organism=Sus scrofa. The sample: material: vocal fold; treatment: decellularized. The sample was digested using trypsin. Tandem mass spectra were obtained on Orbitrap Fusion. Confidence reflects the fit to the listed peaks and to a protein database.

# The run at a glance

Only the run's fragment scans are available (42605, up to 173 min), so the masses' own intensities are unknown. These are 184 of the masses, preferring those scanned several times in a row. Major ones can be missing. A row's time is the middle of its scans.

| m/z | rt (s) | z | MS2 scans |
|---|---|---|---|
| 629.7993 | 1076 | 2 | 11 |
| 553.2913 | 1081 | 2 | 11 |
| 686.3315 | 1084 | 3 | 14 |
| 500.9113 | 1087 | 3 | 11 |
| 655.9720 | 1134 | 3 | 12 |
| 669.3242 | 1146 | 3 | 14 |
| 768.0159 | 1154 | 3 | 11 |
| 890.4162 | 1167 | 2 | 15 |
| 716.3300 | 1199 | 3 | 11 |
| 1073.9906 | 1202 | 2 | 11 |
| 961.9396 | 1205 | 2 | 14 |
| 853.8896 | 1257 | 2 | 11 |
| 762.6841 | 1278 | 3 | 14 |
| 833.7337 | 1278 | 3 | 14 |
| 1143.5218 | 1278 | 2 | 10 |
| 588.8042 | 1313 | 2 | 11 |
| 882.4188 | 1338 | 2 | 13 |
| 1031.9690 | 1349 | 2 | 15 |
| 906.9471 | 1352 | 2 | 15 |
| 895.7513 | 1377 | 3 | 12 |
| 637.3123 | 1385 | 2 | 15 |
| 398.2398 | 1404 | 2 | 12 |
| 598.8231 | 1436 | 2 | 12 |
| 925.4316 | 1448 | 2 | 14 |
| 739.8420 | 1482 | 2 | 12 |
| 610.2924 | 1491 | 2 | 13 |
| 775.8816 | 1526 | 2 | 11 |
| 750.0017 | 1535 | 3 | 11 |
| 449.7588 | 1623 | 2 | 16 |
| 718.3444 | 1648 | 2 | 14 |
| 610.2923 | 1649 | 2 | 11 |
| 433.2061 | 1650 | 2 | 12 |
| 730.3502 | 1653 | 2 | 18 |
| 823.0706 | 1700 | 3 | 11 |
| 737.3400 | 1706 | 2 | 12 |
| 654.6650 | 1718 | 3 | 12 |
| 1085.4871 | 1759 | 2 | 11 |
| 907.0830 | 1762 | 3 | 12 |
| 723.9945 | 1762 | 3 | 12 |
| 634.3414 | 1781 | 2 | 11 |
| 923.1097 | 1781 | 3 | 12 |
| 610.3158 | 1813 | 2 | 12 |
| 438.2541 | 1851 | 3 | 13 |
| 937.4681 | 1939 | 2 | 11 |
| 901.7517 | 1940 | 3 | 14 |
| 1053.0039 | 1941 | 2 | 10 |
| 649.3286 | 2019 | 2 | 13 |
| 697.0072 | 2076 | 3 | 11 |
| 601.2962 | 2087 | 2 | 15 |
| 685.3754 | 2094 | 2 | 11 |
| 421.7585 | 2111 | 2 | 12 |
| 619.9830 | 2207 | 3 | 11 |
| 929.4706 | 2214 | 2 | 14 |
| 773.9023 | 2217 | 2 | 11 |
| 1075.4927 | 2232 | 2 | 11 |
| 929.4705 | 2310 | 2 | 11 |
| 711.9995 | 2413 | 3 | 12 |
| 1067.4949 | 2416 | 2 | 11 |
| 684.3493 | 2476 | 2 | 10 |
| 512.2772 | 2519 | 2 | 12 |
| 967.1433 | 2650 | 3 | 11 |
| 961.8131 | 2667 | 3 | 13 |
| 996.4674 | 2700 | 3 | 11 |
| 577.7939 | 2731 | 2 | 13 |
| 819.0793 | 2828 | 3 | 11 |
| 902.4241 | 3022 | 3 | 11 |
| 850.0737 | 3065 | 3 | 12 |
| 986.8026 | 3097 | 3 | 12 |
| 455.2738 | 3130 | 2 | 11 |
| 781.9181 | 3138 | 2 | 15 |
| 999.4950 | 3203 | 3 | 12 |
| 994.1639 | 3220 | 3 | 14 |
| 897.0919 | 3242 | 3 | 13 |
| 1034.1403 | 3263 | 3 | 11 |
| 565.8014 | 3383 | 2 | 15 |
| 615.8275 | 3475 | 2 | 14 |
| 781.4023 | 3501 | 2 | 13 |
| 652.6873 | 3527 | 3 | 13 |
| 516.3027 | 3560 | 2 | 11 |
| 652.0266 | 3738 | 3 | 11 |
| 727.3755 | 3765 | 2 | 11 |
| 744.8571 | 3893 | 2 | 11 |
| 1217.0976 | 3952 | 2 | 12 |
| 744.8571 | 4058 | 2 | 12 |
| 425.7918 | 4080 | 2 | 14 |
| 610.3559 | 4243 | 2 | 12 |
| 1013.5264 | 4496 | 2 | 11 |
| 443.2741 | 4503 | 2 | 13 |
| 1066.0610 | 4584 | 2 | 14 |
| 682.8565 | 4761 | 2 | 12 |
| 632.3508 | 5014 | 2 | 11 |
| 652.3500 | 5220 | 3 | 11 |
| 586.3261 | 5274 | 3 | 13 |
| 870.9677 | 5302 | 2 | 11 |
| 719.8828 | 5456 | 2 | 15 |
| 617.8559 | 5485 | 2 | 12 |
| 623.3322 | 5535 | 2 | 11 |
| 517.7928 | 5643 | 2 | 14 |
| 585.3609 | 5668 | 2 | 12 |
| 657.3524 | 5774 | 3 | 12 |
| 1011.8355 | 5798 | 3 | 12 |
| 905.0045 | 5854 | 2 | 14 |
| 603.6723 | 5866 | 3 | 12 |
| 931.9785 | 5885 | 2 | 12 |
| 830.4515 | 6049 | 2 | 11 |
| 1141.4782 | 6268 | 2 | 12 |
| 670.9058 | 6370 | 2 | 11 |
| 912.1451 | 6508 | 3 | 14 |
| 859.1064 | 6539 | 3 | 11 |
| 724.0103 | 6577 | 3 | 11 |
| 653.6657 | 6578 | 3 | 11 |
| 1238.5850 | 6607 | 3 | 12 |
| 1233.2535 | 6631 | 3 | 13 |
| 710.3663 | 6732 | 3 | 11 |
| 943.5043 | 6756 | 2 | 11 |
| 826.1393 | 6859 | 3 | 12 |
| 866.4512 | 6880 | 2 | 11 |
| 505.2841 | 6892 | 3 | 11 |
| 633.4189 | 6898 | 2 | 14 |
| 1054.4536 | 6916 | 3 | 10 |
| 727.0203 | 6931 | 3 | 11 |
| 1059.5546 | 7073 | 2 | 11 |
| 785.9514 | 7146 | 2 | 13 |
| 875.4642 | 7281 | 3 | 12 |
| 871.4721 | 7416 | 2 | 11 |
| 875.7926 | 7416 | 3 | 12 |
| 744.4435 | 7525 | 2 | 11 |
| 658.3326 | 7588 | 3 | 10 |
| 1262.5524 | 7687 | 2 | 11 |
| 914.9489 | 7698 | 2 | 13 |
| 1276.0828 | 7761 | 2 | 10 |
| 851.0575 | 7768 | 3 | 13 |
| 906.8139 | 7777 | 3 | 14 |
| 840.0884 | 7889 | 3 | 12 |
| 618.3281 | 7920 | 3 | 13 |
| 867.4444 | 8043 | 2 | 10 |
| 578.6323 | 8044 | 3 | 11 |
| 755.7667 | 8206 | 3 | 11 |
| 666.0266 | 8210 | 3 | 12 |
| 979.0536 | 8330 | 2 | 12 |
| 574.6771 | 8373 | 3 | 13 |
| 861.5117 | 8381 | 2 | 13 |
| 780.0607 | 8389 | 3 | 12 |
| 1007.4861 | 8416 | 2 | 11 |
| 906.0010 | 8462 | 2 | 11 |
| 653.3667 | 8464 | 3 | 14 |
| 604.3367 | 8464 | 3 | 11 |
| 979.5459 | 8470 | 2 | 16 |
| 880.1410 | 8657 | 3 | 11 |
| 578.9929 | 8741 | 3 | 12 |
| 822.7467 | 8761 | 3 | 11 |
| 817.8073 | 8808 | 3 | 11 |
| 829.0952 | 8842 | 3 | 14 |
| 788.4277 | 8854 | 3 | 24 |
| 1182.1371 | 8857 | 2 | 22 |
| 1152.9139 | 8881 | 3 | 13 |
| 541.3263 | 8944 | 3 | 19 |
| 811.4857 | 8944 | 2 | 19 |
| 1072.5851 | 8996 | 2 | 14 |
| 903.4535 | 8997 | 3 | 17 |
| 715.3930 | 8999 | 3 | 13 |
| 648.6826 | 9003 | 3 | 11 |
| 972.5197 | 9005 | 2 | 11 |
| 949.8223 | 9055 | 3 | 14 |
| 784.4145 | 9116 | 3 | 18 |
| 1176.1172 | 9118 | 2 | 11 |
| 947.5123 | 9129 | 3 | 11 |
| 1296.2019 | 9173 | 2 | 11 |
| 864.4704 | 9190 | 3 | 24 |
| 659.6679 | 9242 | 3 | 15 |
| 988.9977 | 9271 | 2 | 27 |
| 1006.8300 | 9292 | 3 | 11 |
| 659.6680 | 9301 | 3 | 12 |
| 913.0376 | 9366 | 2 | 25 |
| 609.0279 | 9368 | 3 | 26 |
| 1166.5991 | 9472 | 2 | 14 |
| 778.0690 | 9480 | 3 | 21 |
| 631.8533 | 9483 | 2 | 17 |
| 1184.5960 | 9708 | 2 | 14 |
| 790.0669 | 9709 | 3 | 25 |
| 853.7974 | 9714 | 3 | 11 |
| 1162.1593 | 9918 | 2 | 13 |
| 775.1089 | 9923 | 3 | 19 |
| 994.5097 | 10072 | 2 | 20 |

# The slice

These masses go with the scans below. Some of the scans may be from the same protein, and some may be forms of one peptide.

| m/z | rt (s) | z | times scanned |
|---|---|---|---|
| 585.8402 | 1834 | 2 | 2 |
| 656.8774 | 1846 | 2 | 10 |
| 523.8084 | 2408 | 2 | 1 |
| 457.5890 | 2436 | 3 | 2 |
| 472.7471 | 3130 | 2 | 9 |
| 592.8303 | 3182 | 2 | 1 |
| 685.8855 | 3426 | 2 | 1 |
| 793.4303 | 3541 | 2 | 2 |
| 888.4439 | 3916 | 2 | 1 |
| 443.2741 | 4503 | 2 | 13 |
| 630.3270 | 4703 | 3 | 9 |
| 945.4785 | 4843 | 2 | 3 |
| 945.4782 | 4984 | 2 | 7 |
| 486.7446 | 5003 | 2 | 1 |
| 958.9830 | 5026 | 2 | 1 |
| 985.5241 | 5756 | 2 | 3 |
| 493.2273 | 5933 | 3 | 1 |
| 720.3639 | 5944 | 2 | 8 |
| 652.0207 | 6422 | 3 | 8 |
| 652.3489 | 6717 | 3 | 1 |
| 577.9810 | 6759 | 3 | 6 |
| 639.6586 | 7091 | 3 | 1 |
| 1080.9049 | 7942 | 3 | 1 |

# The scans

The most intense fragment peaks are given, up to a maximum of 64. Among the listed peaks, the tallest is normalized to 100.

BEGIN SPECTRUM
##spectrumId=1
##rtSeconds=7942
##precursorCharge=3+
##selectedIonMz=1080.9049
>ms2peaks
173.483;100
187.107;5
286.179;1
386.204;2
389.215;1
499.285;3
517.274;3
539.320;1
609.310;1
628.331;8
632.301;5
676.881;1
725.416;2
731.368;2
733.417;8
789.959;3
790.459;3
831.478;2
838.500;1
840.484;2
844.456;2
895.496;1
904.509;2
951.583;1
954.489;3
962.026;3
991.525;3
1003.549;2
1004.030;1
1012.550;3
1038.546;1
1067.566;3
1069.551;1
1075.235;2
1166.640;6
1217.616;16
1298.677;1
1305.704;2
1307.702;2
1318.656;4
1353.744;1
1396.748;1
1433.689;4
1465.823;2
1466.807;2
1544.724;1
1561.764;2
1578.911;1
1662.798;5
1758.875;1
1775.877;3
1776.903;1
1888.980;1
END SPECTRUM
Ions assigned:
y11	1217.62
b13++	733.42
b6	628.33
b11	1166.64
y15	1662.80
y6	632.30
y13	1433.69
y12	1318.66
y9	991.53
y5	517.27
b14++ isotope	790.46
b10	1067.57
b17++	962.03
b14++	789.96
b18++	1012.55
y16	1775.88
b9	954.49
b5	499.29
b15++	840.48
internal-PTQIVK(+58.01)	725.42
precursor-NH3+++	1075.24
b16++	904.51
y8	844.46
b4	386.20
b15-H2O++	831.48
y7	731.37
b13	1465.82
y14	1561.76
b18-H2O++	1003.55
y11++	609.31
b14	1578.91
y17	1888.98
b12++	676.88
y14-NH3	1544.72
y4	389.22
y23-NH3++	1298.68
internal-PTQIV	539.32
internal-VK(+58.01)	286.18
b18-NH3++	1004.03
Suggested sequence: AADKLEPTQIVK(+58.01)ILTQDTPEFLVDQGNAK
Conf.: 75%

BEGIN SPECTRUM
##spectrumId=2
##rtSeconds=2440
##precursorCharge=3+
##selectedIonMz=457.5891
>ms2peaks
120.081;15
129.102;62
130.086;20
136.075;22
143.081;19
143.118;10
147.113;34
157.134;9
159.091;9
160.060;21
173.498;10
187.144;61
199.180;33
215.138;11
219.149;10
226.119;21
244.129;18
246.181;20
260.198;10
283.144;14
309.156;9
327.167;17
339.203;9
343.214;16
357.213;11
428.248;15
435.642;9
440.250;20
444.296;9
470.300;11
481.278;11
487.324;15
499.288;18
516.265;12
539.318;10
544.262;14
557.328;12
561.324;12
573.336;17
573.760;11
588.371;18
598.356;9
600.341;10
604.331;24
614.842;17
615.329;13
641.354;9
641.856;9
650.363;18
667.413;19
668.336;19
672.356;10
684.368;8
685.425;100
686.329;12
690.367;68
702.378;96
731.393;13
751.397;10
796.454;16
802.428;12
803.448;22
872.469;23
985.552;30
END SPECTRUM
Ions assigned: -
Suggested sequence: unknown

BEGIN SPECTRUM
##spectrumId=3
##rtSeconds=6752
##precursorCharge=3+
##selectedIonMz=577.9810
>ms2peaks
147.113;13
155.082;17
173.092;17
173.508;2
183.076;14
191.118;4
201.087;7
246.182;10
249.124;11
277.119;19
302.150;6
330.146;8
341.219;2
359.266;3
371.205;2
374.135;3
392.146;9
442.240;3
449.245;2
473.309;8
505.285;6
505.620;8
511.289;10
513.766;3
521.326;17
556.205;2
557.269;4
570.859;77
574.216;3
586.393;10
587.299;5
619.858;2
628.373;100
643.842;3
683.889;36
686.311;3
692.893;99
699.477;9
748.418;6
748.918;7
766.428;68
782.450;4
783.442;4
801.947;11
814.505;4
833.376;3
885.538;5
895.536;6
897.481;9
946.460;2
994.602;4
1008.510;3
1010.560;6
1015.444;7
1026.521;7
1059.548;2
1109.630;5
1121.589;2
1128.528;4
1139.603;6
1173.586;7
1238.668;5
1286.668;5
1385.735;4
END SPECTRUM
Ions assigned:
y11++	628.37
y12++	692.89
y10++	570.86
y13++	766.43
y12-H2O++	683.89
internal-FE	277.12
a2	173.09
y9++	521.33
b2-H2O	183.08
y1	147.11
y14++	801.95
internal-FE-CO	249.12
y13+++	511.29
y2	246.18
y5	586.39
y6	699.48
internal-FED	392.15
y4	473.31
b3-H2O	330.15
b9-H2O	1015.44
b2	201.09
y8	885.54
b10-H2O	1128.53
y7	814.51
y3	359.27
internal-FED-H2O	374.14
internal-DVRA	442.24
b5-H2O	574.22
internal-DVR	371.21
y11-NH3++	619.86
internal-LLN	341.22
Suggested sequence: EAFEDVRADLLNLVK
Conf.: 99%

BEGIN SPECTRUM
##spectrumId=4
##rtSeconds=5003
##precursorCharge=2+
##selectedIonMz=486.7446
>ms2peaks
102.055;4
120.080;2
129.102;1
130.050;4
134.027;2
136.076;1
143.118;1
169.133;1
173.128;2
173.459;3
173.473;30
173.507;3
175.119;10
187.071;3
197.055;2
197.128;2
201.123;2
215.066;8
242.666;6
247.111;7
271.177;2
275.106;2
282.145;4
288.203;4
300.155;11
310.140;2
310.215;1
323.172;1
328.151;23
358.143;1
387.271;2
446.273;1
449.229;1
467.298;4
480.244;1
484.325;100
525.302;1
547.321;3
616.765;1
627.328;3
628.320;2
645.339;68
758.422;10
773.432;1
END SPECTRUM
Ions assigned:
y4	484.33
y5	645.34
b3	328.15
a3	300.16
y6	758.42
y1	175.12
b2	215.07
internal-LC(+58.01)-CO	247.11
y4++	242.67
Imm-E	102.06
y2	288.20
y4-NH3	467.30
a2	187.07
b2-H2O	197.06
y3	387.27
internal-PV	197.13
internal-LC(+58.01)	275.11
y2-NH3	271.18
b3-H2O	310.14
internal-C(+58.01)PV	358.14
y5++	323.17
internal-PV-CO	169.13
internal-PVL	310.22
Suggested sequence: (+27.99)-GELC(+58.01)PVLR
Conf.: 85%

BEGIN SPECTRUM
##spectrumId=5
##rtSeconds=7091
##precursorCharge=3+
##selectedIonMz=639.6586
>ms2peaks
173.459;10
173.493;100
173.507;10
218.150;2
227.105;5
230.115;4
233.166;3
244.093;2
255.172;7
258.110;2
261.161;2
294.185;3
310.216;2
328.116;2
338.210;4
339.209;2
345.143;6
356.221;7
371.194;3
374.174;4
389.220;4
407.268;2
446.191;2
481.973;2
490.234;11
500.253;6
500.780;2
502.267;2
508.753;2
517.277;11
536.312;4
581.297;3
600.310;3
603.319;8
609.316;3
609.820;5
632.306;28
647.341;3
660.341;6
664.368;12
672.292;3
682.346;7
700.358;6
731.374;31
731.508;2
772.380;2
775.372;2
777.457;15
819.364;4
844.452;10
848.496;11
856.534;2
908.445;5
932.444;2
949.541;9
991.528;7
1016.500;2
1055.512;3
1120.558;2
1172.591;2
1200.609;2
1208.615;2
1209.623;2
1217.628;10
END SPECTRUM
Ions assigned:
y7	731.37
y6	632.31
y5	517.28
y11	1217.63
y8	844.45
y9	991.53
b3	356.22
b2	255.17
b6-H2O	682.35
b6	700.36
y5-NH3	500.25
internal-TQD	345.14
b8-H2O	908.45
y4	389.22
b3-H2O	338.21
internal-PEF	374.17
y11++	609.32
b9-H2O	1055.51
b5-H2O	581.30
y11-H2O++	600.31
y10	1120.56
internal-TQDT	446.19
y14-H2O++	772.38
y2	218.15
y11-NH3	1200.61
Suggested sequence: (+27.99)-ILTQDTPEFLVDQGNAK
Conf.: 85%

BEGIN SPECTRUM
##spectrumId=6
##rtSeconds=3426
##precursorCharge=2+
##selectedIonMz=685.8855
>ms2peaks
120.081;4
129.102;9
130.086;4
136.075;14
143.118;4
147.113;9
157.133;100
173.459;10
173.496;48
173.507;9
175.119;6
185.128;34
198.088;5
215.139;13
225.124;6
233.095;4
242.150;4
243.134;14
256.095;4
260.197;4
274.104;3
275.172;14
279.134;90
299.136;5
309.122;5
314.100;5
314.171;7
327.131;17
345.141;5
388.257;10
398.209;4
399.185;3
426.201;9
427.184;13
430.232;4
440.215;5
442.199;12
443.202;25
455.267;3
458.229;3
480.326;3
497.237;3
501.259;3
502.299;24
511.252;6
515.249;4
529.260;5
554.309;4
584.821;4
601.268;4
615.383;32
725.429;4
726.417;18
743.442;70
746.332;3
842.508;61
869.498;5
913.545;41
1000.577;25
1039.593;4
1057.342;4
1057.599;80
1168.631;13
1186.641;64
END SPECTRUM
Ions assigned:
a2	157.13
y11	1057.60
y7	743.44
y12	1186.64
y8	842.51
y9	913.55
b2	185.13
y6	615.38
y10	1000.58
y5	502.30
y7-NH3	726.42
y3	275.17
internal-IE	243.13
internal-IE-CO	215.14
y12-H2O	1168.63
y4	388.26
y1-H2O	129.10
y1	147.11
b3	314.17
b6-H2O	511.25
internal-IE-H2O	225.12
b6	529.26
b5-H2O	440.22
internal-EGSA	345.14
a5	430.23
y1-NH3	130.09
y11-H2O	1039.59
internal-QL	242.15
y12-H2O++	584.82
internal-EGS-H2O	256.10
b5	458.23
internal-EGS	274.10
Suggested sequence: AIEGSAVQLNLGAK
Conf.: 99%

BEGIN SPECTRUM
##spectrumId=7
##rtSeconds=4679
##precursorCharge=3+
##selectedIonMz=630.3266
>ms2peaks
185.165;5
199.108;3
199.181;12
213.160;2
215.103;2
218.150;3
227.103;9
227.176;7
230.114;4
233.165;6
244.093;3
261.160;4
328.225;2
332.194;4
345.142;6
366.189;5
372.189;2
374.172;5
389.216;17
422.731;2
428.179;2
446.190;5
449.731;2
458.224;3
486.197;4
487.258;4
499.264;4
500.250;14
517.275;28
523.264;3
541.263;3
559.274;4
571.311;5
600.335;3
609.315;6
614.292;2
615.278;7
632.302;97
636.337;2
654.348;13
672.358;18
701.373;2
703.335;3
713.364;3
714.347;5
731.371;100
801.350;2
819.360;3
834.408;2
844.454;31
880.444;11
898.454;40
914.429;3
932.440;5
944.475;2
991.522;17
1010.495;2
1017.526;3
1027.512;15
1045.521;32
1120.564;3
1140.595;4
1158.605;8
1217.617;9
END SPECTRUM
Relative to scan 5, the neutral mass is about 28.00 Da lighter. The peaks in common include that scan's y5, y6, y7, y8, y9, y10, y11 and y11++. Shifted by that mass: that scan's b2 to 227.18, b3 to 328.23, b6 to 672.36.
Ions assigned:
y7	731.37
y6	632.30
b8	898.45
b9	1045.52
y8	844.45
y5	517.28
b6	672.36
y9	991.52
y4	389.22
b9-H2O	1027.51
y5-NH3	500.25
b6-H2O	654.35
a2	199.18
b8-H2O	880.44
internal-PE	227.10
y11	1217.62
b10	1158.61
b2	227.18
y6-NH3	615.28
internal-FL-CO	233.17
internal-TQD	345.14
y11++	609.32
internal-PEF	374.17
internal-LV-CO	185.17
y7-NH3	714.35
internal-TQDT	446.19
b5	571.31
y7++	366.19
internal-TQ	230.11
b10-H2O	1140.60
y9-H2O++	487.26
internal-FL	261.16
y3	332.19
y2	218.15
internal-QD	244.09
y10	1120.56
internal-TP	199.11
a9	1017.53
y7-H2O	713.36
internal-LTQD	458.22
internal-VD	215.10
y8++	422.73
b3	328.23
y4-NH3	372.19
internal-LV	213.16
y6-H2O	614.29
Suggested sequence: ILTQDTPEFLVDQGNAK
Conf.: 99%

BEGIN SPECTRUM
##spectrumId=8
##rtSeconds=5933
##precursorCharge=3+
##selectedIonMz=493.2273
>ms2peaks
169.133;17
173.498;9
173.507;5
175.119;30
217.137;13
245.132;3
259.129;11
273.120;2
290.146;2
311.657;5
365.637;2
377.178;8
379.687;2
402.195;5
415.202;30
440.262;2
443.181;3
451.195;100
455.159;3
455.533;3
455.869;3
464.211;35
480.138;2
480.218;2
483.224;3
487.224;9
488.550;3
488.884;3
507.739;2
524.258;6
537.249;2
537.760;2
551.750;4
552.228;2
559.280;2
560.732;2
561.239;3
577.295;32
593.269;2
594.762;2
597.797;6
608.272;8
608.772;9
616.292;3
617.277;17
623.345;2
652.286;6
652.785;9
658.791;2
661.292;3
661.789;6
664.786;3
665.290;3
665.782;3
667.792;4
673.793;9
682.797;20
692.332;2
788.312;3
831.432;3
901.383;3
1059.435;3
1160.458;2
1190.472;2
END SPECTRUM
Ions assigned:
y4	464.21
y5	577.30
y1	175.12
y11++	682.80
y10++	617.28
a2	217.14
y11-H2O++	673.79
precursor-H2O+++	487.22
y10-H2O++ isotope	608.77
y10-H2O++	608.27
y3	377.18
b2	245.13
b7	901.38
y11+++ isotope	455.87
y11+++	455.53
y2-NH3	273.12
y5-H2O	559.28
y9++	560.73
y9-NH3++	552.23
y2	290.15
y6++	365.64
Suggested sequence: LMLNLYDLSSDR, carrying a calcium ion in place of two protons (+37.947 Da) at an undetermined site
Conf.: 90%

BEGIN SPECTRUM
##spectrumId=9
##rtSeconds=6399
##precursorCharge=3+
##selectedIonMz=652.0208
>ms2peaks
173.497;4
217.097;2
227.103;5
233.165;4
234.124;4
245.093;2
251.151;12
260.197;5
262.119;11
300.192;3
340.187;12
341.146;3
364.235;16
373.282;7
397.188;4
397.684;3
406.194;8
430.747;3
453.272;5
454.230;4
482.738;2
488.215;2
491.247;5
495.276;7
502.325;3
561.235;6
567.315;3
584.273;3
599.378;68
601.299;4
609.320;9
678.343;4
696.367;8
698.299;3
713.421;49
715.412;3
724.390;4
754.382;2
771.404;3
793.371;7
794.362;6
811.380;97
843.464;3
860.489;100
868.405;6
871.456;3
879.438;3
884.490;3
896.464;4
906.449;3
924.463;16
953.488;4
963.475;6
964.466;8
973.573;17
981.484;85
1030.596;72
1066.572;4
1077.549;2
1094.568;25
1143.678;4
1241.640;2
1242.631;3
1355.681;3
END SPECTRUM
Ions assigned:
y7	860.49
b7	811.38
b9	981.48
y9	1030.60
y5	599.38
y6	713.42
b10	1094.57
y8	973.57
b8	924.46
b3	364.24
b2	251.15
internal-PEL	340.19
internal-FN	262.12
b5	609.32
b9-NH3	964.47
b7++	406.19
y3	373.28
b4	495.28
b7-H2O	793.37
b9-H2O	963.48
b9++	491.25
y2	260.20
internal-PELL	453.27
internal-PE	227.10
y10	1143.68
internal-NPEL	454.23
b12++	678.34
b7-H2O++	397.19
a10	1066.57
a8	896.46
internal-FN-CO	234.12
a9	953.49
y7++	430.75
y5++	300.19
b7-NH3++	397.68
b8-H2O	906.45
y7-NH3	843.46
y4	502.33
b12	1355.68
internal-NPE	341.15
internal-FNPE	488.22
b11	1241.64
b10-NH3	1077.55
b9-NH3++	482.74
Suggested sequence: IHLMNSDIGLFNPELLK
Conf.: 99%

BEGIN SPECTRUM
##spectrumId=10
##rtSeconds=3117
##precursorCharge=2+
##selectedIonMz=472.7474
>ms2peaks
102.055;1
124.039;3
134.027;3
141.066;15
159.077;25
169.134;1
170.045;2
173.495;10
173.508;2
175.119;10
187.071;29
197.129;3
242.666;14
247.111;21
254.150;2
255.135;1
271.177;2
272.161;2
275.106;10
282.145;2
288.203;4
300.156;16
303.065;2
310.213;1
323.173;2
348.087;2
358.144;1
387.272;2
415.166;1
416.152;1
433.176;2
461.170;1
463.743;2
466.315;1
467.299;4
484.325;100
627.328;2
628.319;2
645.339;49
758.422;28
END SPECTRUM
Against scan 4, the neutral mass is about 27.99 Da lighter. The peaks in common include that scan's y1, y2, y3, y4, y4++, y5, y5++ and y6. Shifted by that mass: that scan's b2 to 187.07, b3 to 300.16.
Ions assigned:
y4	484.33
y5	645.34
b2	187.07
y6	758.42
a2	159.08
internal-LC(+58.01)-CO	247.11
b3	300.16
y4++	242.67
internal-LC(+58.01)	275.11
y1	175.12
y2	288.20
y4-NH3	467.30
internal-PV	197.13
y3	387.27
a3	272.16
y2-NH3	271.18
b3-H2O	282.15
precursor-H2O++	463.74
y5++	323.17
a4	433.18
y5-NH3	628.32
Imm-E	102.06
internal-C(+58.01)PV	358.14
internal-PV-CO	169.13
internal-PVL	310.21
b4	461.17
y4-H2O	466.32
Suggested sequence: GELC(+58.01)PVLR
Conf.: 99%

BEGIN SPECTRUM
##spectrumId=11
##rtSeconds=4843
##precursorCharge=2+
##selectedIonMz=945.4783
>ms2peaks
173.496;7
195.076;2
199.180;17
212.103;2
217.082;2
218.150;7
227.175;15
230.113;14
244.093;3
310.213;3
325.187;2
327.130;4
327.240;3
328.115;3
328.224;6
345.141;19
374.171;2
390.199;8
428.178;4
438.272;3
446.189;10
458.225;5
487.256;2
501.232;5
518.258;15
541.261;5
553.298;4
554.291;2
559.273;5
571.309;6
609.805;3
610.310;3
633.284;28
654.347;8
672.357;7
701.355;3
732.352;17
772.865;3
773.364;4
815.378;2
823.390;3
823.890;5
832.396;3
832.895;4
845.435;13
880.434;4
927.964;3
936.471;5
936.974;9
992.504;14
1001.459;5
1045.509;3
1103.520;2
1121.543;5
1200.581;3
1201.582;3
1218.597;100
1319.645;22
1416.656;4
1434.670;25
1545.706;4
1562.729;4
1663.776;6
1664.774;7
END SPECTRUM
Compared with scan 7, the neutral mass is about 0.98 Da heavier. The peaks in common include that scan's b2, b3, b5, b6, b9 and y2. Shifted by that mass: that scan's y4 to 390.20, y5 to 518.26, y6 to 633.28, y7 to 732.35, y8 to 845.44.
Ions assigned:
y11	1218.60
y6	633.28
y13	1434.67
y12	1319.65
internal-TQD	345.14
y7	732.35
a2	199.18
b2	227.18
y5	518.26
internal-TQ	230.11
y9	992.50
y8	845.44
internal-TQDT	446.19
precursor-NH3++	936.97
b6-H2O	654.35
y4	390.20
y15 isotope	1664.77
b6	672.36
y2	218.15
b3	328.22
y15	1663.78
b5	571.31
y10	1121.54
precursor-H2O++	936.47
internal-LTQD	458.23
y15-NH3++	823.89
y5-NH3	501.23
y14-NH3	1545.71
internal-TQD-H2O	327.13
b5-H2O	553.30
y14	1562.73
y13-H2O	1416.66
y15++ isotope	832.90
y14-NH3++	773.36
b8-H2O	880.43
y15-H2O++	823.39
b3-H2O	310.21
internal-QD	244.09
y11++ isotope	610.31
y11++	609.81
b4-H2O	438.27
y14-H2O++	772.87
y11-NH3	1201.58
b9	1045.51
y11-H2O	1200.58
y15++	832.40
internal-PEFL	487.26
internal-DT	217.08
internal-PEF	374.17
internal-TQ-H2O	212.10
Suggested sequence: ILTQDTPEFLVDQGN(+0.98)AK
Conf.: 95%

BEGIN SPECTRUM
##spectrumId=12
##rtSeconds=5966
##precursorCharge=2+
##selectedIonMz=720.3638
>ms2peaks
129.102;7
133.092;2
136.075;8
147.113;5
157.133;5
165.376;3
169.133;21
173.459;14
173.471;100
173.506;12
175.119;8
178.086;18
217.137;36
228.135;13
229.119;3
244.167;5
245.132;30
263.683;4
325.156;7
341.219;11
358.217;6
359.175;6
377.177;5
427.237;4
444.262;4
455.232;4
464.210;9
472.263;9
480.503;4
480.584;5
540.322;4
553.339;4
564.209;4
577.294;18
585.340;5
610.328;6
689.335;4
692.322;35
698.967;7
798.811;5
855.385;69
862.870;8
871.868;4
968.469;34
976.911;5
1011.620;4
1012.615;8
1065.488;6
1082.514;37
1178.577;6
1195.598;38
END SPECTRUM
Against scan 8, this peptide measures about 37.95 Da lighter. Shared peaks include scan 8's b2, y1, y3, y4 and y5.
Ions assigned:
y7	855.39
y10	1195.60
y9	1082.51
a2	217.14
y6	692.32
y8	968.47
b2	245.13
y5	577.29
internal-LN	228.14
internal-LNL	341.22
y4	464.21
b4	472.26
y1	175.12
Imm-Y	136.08
y10-NH3	1178.58
y9-NH3	1065.49
b3	358.22
internal-MLN	359.18
b5	585.34
y3	377.18
b4-NH3	455.23
a4	444.26
internal-DL	229.12
Suggested sequence: LMLNLYDLSSDR
Conf.: 99%

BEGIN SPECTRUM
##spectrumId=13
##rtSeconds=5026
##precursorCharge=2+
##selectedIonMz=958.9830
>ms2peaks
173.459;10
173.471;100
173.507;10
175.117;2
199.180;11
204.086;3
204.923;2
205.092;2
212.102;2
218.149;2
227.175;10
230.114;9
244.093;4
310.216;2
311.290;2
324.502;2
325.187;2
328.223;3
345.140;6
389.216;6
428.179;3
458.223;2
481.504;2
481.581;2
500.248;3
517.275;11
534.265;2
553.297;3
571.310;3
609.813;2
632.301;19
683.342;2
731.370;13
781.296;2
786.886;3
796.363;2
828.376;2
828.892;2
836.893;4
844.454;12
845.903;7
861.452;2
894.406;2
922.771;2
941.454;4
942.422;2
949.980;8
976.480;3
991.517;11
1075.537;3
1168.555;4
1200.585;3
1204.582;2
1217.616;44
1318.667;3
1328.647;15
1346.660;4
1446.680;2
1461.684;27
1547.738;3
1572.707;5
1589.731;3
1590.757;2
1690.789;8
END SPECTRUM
The same neutral mass as scan 5, in a different charge state, but 34 min earlier. A modification may sit on another residue here, which would move the fragments between the two sites. The peaks in common include scan 5's y2, y4, y5, y6, y7, y8, y9 and y11.
Ions assigned:
y11	1217.62
y13	1461.68
y6	632.30
y12-H2O	1328.65
y7	731.37
y8	844.45
a2	199.18
y9	991.52
y5	517.28
b2	227.18
internal-TQ	230.11
y15	1690.79
precursor-H2O++	949.98
y15++	845.90
y4	389.22
internal-TQD	345.14
y14-NH3	1572.71
y12	1346.66
internal-QD	244.09
y15-H2O++	836.89
y14	1589.73
y5-NH3	500.25
y11-NH3	1200.59
b3	328.22
b5	571.31
b5-H2O	553.30
y2	218.15
b3-H2O	310.22
internal-TQ-H2O	212.10
internal-LTQD	458.22
Suggested sequence: ILTQDT(+27.99)PEFLVDQGNAK
Conf.: 90%

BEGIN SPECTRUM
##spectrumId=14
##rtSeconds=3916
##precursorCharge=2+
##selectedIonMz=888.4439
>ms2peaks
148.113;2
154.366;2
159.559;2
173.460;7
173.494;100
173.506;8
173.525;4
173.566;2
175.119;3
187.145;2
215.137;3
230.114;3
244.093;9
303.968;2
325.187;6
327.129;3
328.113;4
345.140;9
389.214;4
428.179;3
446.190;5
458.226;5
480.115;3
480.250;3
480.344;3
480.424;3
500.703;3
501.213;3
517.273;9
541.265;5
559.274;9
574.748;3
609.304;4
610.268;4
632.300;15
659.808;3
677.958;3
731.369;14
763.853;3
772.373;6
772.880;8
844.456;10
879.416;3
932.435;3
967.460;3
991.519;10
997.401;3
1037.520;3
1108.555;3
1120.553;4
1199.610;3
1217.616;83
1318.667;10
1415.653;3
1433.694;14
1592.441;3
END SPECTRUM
Against scan 7, this peptide measures about 113.08 Da lighter. The peaks in common include scan 7's y5, y6, y7, y8, y9, y10, y11 and y11++. Shifted by that mass: that scan's b3 to 215.14 (b2 here), b5 to 458.23 (b4 here), b6 to 559.27 (b5 here), b9 to 932.44 (b8 here).
Ions assigned:
y11	1217.62
y6	632.30
y7	731.37
y13	1433.69
y9	991.52
y8	844.46
y12	1318.67
y5	517.27
b5	559.27
internal-TQD	345.14
internal-QD	244.09
y14-H2O++ isotope	772.88
y14-H2O++	772.37
b3-H2O	325.19
internal-TQDT	446.19
b5-H2O	541.27
b4	458.23
y4	389.21
y11++	609.30
y10	1120.55
internal-TQD-H2O	327.13
b8	932.44
b2	215.14
y11-H2O	1199.61
internal-TQ	230.11
a2	187.15
Suggested sequence: LTQDTPEFLVDQGNAK
Conf.: 99%

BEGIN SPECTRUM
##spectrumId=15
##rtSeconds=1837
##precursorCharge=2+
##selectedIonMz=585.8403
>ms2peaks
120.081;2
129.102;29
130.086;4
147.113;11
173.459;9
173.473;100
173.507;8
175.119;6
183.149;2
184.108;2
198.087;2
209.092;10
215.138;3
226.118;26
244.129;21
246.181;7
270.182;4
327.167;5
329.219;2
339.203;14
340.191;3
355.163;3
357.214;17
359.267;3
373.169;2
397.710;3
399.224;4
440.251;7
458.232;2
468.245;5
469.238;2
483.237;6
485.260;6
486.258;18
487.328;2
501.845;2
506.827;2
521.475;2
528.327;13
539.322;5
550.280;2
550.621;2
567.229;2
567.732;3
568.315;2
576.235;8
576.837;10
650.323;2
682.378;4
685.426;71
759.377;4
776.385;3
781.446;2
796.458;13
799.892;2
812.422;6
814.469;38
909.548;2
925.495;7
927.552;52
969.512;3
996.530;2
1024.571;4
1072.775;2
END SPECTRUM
Ions assigned:
y6	685.43
y8	927.55
y7	814.47
y1-H2O	129.10
b2-H2O	226.12
b2	244.13
b4	486.26
b3	357.21
b3-H2O	339.20
y7-H2O	796.46
y9++	528.33
y1	147.11
precursor-H2O++	576.84
y2	246.18
b8	925.50
internal-PTQI	440.25
b7	812.42
b4-H2O	468.25
internal-PTQ	327.17
internal-PTQIV	539.32
b9	1024.57
y1-NH3	130.09
y7-NH3++	399.22
b3-NH3	340.19
b7-H2O++	397.71
y3	359.27
a3	329.22
y8-H2O	909.55
y4	487.33
Suggested sequence: DKLEPTQIVK
Conf.: 99%

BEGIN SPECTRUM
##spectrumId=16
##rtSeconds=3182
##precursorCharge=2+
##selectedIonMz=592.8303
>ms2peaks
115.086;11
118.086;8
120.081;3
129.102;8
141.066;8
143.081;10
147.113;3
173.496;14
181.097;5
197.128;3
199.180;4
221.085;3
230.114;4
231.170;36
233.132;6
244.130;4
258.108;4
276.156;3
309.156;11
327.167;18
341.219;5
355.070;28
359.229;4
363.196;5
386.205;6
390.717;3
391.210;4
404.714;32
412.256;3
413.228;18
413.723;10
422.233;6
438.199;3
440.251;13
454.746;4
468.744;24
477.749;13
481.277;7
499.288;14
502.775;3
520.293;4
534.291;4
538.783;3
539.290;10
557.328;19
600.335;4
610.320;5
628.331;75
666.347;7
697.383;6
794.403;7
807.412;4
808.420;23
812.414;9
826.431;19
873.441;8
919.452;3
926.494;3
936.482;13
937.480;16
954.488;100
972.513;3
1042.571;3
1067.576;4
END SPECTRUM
Ions assigned:
b9	954.49
b6	628.33
y2	231.17
b8-H2O++	404.71
b9-H2O++	468.74
b8-H2O	808.42
y5	557.33
b8	826.43
internal-PTQ	327.17
b5	499.29
b9++	477.75
b9-H2O	936.48
internal-PTQI	440.25
internal-PTQ-H2O	309.16
a2	115.09
b8++	413.72
b2	143.08
y1	118.09
b5-H2O	481.28
b4	386.21
b6-H2O	610.32
b7++	363.20
y3-H2O	341.22
b10++	534.29
b10	1067.58
a6	600.34
y3	359.23
internal-DK	244.13
a3	230.11
b3	258.11
y9	1042.57
a9	926.49
Suggested sequence: AADKLEPTQIV
Conf.: 99%

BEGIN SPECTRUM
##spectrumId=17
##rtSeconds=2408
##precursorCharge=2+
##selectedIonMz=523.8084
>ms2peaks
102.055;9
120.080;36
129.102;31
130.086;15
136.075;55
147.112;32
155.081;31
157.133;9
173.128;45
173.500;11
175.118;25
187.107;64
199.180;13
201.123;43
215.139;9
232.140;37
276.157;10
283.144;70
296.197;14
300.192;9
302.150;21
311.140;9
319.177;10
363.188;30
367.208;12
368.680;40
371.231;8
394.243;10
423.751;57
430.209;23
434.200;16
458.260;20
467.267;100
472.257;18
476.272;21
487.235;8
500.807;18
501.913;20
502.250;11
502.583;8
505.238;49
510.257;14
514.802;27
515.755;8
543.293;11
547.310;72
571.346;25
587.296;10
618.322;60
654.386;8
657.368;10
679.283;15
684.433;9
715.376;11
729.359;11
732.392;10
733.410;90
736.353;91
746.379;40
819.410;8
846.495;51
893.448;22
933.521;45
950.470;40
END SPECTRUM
Ions assigned:
y8++	467.27
y6	733.41
y5	547.31
y7++	423.75
y7	846.50
a2	173.13
y8	933.52
b2	201.12
y1	147.11
y1-H2O	129.10
y3	363.19
precursor-H2O++	514.80
b5	571.35
y4	476.27
y4-H2O	458.26
y1-NH3	130.09
b3-H2O	296.20
y6++	367.21
y2	276.16
Imm-E	102.06
b6	684.43
internal-IK(+58.01)	300.19
internal-IK(+58.01)A	371.23
Suggested sequence: LSIK(+58.01)AISEK
Conf.: 75%

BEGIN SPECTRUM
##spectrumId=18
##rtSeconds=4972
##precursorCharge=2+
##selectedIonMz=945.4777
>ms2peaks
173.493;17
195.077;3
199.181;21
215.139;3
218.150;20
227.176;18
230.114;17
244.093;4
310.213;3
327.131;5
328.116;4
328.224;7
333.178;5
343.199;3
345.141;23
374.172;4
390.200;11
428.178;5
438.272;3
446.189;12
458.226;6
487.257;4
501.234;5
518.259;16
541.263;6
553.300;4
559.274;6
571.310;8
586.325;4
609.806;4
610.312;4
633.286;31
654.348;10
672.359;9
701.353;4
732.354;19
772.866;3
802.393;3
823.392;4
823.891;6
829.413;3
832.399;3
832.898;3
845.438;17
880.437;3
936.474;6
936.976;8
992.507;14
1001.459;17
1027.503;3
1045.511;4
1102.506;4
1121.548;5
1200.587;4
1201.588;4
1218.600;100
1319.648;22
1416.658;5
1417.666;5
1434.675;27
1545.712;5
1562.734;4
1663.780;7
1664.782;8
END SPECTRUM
Same precursor as scan 11, but 2 min later. The peaks in common include that scan's y10, y11, y11++, y12, y13, y14, y15 and y15++.
Ions assigned:
y11	1218.60
y6	633.29
y13	1434.68
internal-TQD	345.14
y12	1319.65
a2	199.18
y2	218.15
y7	732.35
b2	227.18
internal-TQ	230.11
y8	845.44
y5	518.26
y9	992.51
internal-TQDT	446.19
y4	390.20
b6-H2O	654.35
b6	672.36
y15 isotope	1664.78
precursor-NH3++	936.98
b5	571.31
b3	328.22
y15	1663.78
y15-NH3++	823.89
internal-LTQD	458.23
precursor-H2O++	936.47
y14-NH3	1545.71
y10	1121.55
y3	333.18
internal-TQD-H2O	327.13
y13-NH3	1417.67
y5-NH3	501.23
y13-H2O	1416.66
internal-QD	244.09
y11-NH3	1201.59
b5-H2O	553.30
y11++ isotope	610.31
y11++	609.81
y15-H2O++	823.39
internal-PEF	374.17
internal-PEFLV	586.33
internal-PEFLVD	701.35
y14	1562.73
internal-PEFL	487.26
y11-H2O	1200.59
b9	1045.51
b4-H2O	438.27
b9-H2O	1027.50
y15++ isotope	832.90
b8-H2O	880.44
internal-LT	215.14
b3-H2O	310.21
y14-H2O++	772.87
internal-LTQ	343.20
y15++	832.40
Suggested sequence: ILTQDTPEFLVDQGN(+0.98)AK
Conf.: 99%

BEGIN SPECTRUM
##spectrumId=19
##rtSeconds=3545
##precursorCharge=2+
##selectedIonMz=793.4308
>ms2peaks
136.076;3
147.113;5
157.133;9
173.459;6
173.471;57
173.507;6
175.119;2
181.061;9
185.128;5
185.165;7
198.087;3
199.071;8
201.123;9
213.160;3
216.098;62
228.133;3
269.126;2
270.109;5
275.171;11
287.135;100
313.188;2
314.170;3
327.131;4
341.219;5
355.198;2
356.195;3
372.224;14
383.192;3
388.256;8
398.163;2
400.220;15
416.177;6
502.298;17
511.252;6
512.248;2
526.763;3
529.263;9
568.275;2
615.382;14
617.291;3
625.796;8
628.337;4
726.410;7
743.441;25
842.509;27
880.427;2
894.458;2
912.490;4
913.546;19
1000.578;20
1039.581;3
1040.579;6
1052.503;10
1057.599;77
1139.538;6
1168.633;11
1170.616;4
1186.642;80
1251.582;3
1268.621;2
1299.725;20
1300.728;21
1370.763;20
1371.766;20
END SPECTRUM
Against scan 6, the neutral mass is about 215.09 Da heavier. Shared peaks include scan 6's y5, y6, y7, y8, y9, y10, y11 and y12. Shifted by that mass: scan 6's b2 to 400.22 (b4 here), b3 to 529.26 (b5 here).
Ions assigned:
b3	287.14
y12	1186.64
y11	1057.60
b2	216.10
y8	842.51
y7	743.44
y13 isotope	1300.73
y14 isotope	1371.77
y10	1000.58
y13	1299.73
y14	1370.76
y9	913.55
y5	502.30
b4	400.22
a4	372.22
y6	615.38
y12-H2O	1168.63
y3	275.17
internal-AI-CO	157.13
y2-NH3	201.12
b5	529.26
b2-NH3	199.07
y4	388.26
y7-NH3	726.41
y11-NH3	1040.58
b5-H2O	511.25
b3-NH3	270.11
internal-VQL	341.22
internal-AI	185.13
y1	147.11
internal-QLN	356.20
b2-H2O	198.09
internal-VQ	228.13
y11-H2O	1039.58
internal-AIE	314.17
b4-NH3	383.19
internal-QAI	313.19
b6-H2O	568.28
b3-H2O	269.13
Suggested sequence: SQAIEGSAVQLNLGAK
Conf.: 99%

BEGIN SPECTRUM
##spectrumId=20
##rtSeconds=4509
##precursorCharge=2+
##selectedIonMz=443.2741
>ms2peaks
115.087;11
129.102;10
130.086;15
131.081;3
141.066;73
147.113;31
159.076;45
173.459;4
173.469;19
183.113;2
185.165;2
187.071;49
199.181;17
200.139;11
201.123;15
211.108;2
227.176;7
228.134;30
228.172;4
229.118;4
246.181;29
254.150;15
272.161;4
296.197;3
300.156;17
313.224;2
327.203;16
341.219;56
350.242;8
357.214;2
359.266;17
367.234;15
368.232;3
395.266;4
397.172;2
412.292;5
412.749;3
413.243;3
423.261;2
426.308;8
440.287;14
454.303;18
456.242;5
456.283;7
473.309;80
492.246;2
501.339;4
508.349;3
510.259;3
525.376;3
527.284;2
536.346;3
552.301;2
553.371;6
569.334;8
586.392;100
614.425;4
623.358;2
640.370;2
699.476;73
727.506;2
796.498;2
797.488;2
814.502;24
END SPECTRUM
Relative to scan 3, the neutral mass is about 846.39 Da lighter. Shared peaks include scan 3's y1, y2, y3, y4, y5, y6 and y7.
Ions assigned:
y5	586.39
y4	473.31
y6	699.48
internal-LLN	341.22
b2	187.07
a2	159.08
y1	147.11
internal-LN	228.13
y2	246.18
y7	814.50
internal-LLNL	454.30
internal-LL-CO	199.18
b3	300.16
y3	359.27
internal-NLV	327.20
internal-DL-CO	201.12
y1-NH3	130.09
internal-LNLV	440.29
internal-LN-CO	200.14
y1-H2O	129.10
y6++	350.24
internal-LL	227.18
y4-NH3	456.28
internal-DLLN	456.24
internal-DL	229.12
y2-H2O	228.17
a3	272.16
b5-NH3	510.26
b4	413.24
b5	527.28
y7-H2O	796.50
b6	640.37
Suggested sequence: ADLLNLVK
Conf.: 99%

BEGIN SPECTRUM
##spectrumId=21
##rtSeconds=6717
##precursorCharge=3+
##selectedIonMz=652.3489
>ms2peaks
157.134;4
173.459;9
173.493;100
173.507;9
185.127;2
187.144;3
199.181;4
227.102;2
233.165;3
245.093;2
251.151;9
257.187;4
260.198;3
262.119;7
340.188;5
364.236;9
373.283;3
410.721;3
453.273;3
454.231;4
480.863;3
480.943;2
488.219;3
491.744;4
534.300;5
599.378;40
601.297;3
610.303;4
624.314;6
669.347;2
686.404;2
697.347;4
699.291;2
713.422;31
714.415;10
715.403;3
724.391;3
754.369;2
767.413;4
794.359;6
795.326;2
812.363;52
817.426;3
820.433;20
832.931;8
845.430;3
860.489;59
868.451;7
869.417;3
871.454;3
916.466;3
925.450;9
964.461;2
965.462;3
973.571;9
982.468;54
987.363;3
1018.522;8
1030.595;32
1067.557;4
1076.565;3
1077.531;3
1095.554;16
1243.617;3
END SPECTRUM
Compared with scan 9, this peptide measures about 0.98 Da heavier. Shared peaks include that scan's b3, y2, y3, y5, y6, y7, y8 and y9. Shifted by that mass, divided by the ion's charge: scan 9's b5 to 610.30, b7 to 812.36, b8 to 925.45, b9 to 982.47, b9++ to 491.74.
Ions assigned:
y7	860.49
b9	982.47
b7	812.36
y5	599.38
y9	1030.60
y6	713.42
b10	1095.55
y8	973.57
b3	364.24
b2	251.15
b8	925.45
internal-FN	262.12
b7-H2O	794.36
internal-PEL	340.19
internal-NPEL	454.23
b5	610.30
b9++	491.74
a10	1067.56
y3	373.28
internal-PELL	453.27
y2	260.20
internal-FNPE	488.22
y3++	187.14
b9-H2O	964.46
internal-PE	227.10
Suggested sequence: IHLMN(+0.98)SDIGLFNPELLK
Conf.: 95%

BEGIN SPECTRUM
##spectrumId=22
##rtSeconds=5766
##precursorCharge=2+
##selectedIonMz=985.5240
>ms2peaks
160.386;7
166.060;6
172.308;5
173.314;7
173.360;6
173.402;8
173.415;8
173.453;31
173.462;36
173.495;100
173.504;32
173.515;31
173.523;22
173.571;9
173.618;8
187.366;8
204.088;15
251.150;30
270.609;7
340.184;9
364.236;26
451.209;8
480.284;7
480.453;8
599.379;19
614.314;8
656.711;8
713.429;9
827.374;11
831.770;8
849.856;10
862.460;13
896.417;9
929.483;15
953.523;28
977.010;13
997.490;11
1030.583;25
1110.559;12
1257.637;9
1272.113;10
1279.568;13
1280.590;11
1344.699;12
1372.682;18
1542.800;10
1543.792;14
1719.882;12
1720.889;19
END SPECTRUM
Compared with scan 9, the neutral mass is about 15.99 Da heavier. Recurring here: scan 9's b2, b3, y5, y6 and y9. Shifted by that mass: that scan's b7 to 827.37, b9 to 997.49, b10 to 1110.56, b11 to 1257.64.
Ions assigned:
b2	251.15
precursor-CH4SO++	953.52
b3	364.24
y9	1030.58
y5	599.38
y15 isotope	1720.89
precursor-NH3++	977.01
y15	1719.88
b10	1110.56
b7	827.37
b9	997.49
y6	713.43
b11	1257.64
Suggested sequence: IHLM(+15.99)NSDIGLFNPELLK
Conf.: 99%

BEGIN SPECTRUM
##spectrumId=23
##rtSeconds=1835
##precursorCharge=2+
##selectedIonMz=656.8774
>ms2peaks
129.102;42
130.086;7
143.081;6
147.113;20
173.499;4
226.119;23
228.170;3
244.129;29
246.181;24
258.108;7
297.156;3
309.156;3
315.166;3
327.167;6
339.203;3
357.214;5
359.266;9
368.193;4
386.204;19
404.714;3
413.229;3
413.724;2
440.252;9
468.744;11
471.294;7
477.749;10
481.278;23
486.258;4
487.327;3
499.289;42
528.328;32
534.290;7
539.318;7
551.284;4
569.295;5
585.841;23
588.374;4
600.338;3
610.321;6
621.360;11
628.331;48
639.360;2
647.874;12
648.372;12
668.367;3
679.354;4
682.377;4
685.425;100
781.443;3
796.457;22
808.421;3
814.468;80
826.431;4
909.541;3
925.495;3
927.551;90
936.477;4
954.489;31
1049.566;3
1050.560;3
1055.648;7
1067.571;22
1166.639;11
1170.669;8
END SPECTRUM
Compared with scan 16, this peptide measures about 128.09 Da heavier. The peaks in common include that scan's b5, b6, b8, b8++, b9, b9++, b10 and b10++. Moved by the same mass: that scan's y1 to 246.18 (y2 here), y2 to 359.27 (y3 here), y3 to 487.33 (y4 here), y5 to 685.43 (y6 here), y9 to 1170.67 (y10 here).
Ions assigned:
y6	685.43
y8	927.55
y7	814.47
b6	628.33
b5	499.29
y1-H2O	129.10
y9++	528.33
b9	954.49
internal-DK	244.13
y2	246.18
y10++	585.84
b5-H2O	481.28
y7-H2O	796.46
b10	1067.57
y1	147.11
b4	386.20
precursor-H2O++ isotope	648.37
precursor-H2O++	647.87
b9-H2O++	468.74
b11	1166.64
y11++	621.36
b9++	477.75
internal-PTQI	440.25
y3	359.27
y10	1170.67
b3	258.11
y1-NH3	130.09
b10++	534.29
a5	471.29
internal-PTQIV	539.32
y9	1055.65
internal-PTQ	327.17
b2	143.08
b6-H2O	610.32
internal-DKL	357.21
y5	588.37
b4-H2O	368.19
internal-DKLE	486.26
b9-H2O	936.48
b8	826.43
b8-H2O++	404.71
internal-ADK	315.17
y8-H2O	909.54
y2-H2O	228.17
internal-PTQ-H2O	309.16
b10-H2O	1049.57
y4	487.33
a6	600.34
b8-H2O	808.42
b8++	413.72
Suggested sequence: AADKLEPTQIVK
Conf.: 99%

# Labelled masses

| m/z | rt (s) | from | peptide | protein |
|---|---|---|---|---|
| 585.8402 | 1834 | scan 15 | DKLEPTQIVK | BPIFB1 |
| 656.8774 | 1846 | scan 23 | AADKLEPTQIVK | BPIFB1 |
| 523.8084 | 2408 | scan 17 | LSIK(+58.01)AISEK (uncertain) | BPIFB1, if the peptide is right |
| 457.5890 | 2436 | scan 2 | not assigned | - |
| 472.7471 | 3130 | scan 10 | GELC(+58.01)PVLR | BPIFB1 |
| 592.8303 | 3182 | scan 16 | AADKLEPTQIV | BPIFB1 |
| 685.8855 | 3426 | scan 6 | AIEGSAVQLNLGAK | BPIFB1 |
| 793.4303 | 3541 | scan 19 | SQAIEGSAVQLNLGAK | BPIFB1 |
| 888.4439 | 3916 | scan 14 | LTQDTPEFLVDQGNAK | BPIFB1 |
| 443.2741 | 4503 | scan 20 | ADLLNLVK | BPIFB1 |
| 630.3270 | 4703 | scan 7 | ILTQDTPEFLVDQGNAK | BPIFB1 |
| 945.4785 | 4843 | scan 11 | ILTQDTPEFLVDQGN(+0.98)AK | BPIFB1 |
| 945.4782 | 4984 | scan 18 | ILTQDTPEFLVDQGN(+0.98)AK | BPIFB1 |
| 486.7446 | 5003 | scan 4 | (+27.99)-GELC(+58.01)PVLR | BPIFB1 |
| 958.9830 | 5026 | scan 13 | ILTQDT(+27.99)PEFLVDQGNAK | BPIFB1 |
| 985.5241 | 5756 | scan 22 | IHLM(+15.99)NSDIGLFNPELLK | BPIFB1 |
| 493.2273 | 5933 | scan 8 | LMLNLYDLSSDR plus a calcium ion in place of two protons (+37.947 Da), site not determined | BPIFB1 |
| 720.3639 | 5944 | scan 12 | LMLNLYDLSSDR | BPIFB1 |
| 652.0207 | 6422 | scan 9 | IHLMNSDIGLFNPELLK | BPIFB1 |
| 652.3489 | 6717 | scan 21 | IHLMN(+0.98)SDIGLFNPELLK | BPIFB1 |
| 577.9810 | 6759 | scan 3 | EAFEDVRADLLNLVK | BPIFB1 |
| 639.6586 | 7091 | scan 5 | (+27.99)-ILTQDTPEFLVDQGNAK | BPIFB1 |
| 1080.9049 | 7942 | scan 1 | AADKLEPTQIVK(+58.01)ILTQDTPEFLVDQGNAK (uncertain) | BPIFB1, if the peptide is right |

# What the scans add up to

- Scans 3, 4, 5, 6, 7, 8, 9, 10, 11, 12, 13, 14, 15, 16, 18, 19, 20, 21, 22 and 23: 12 peptides of BPI fold containing family B member 1 (BPIFB1, A0A8D1KXC5). These scans cover residues 195-217, 233-248, 325-353 and 392-420 of its 472 residues. Scans 1 and 17 may belong here too.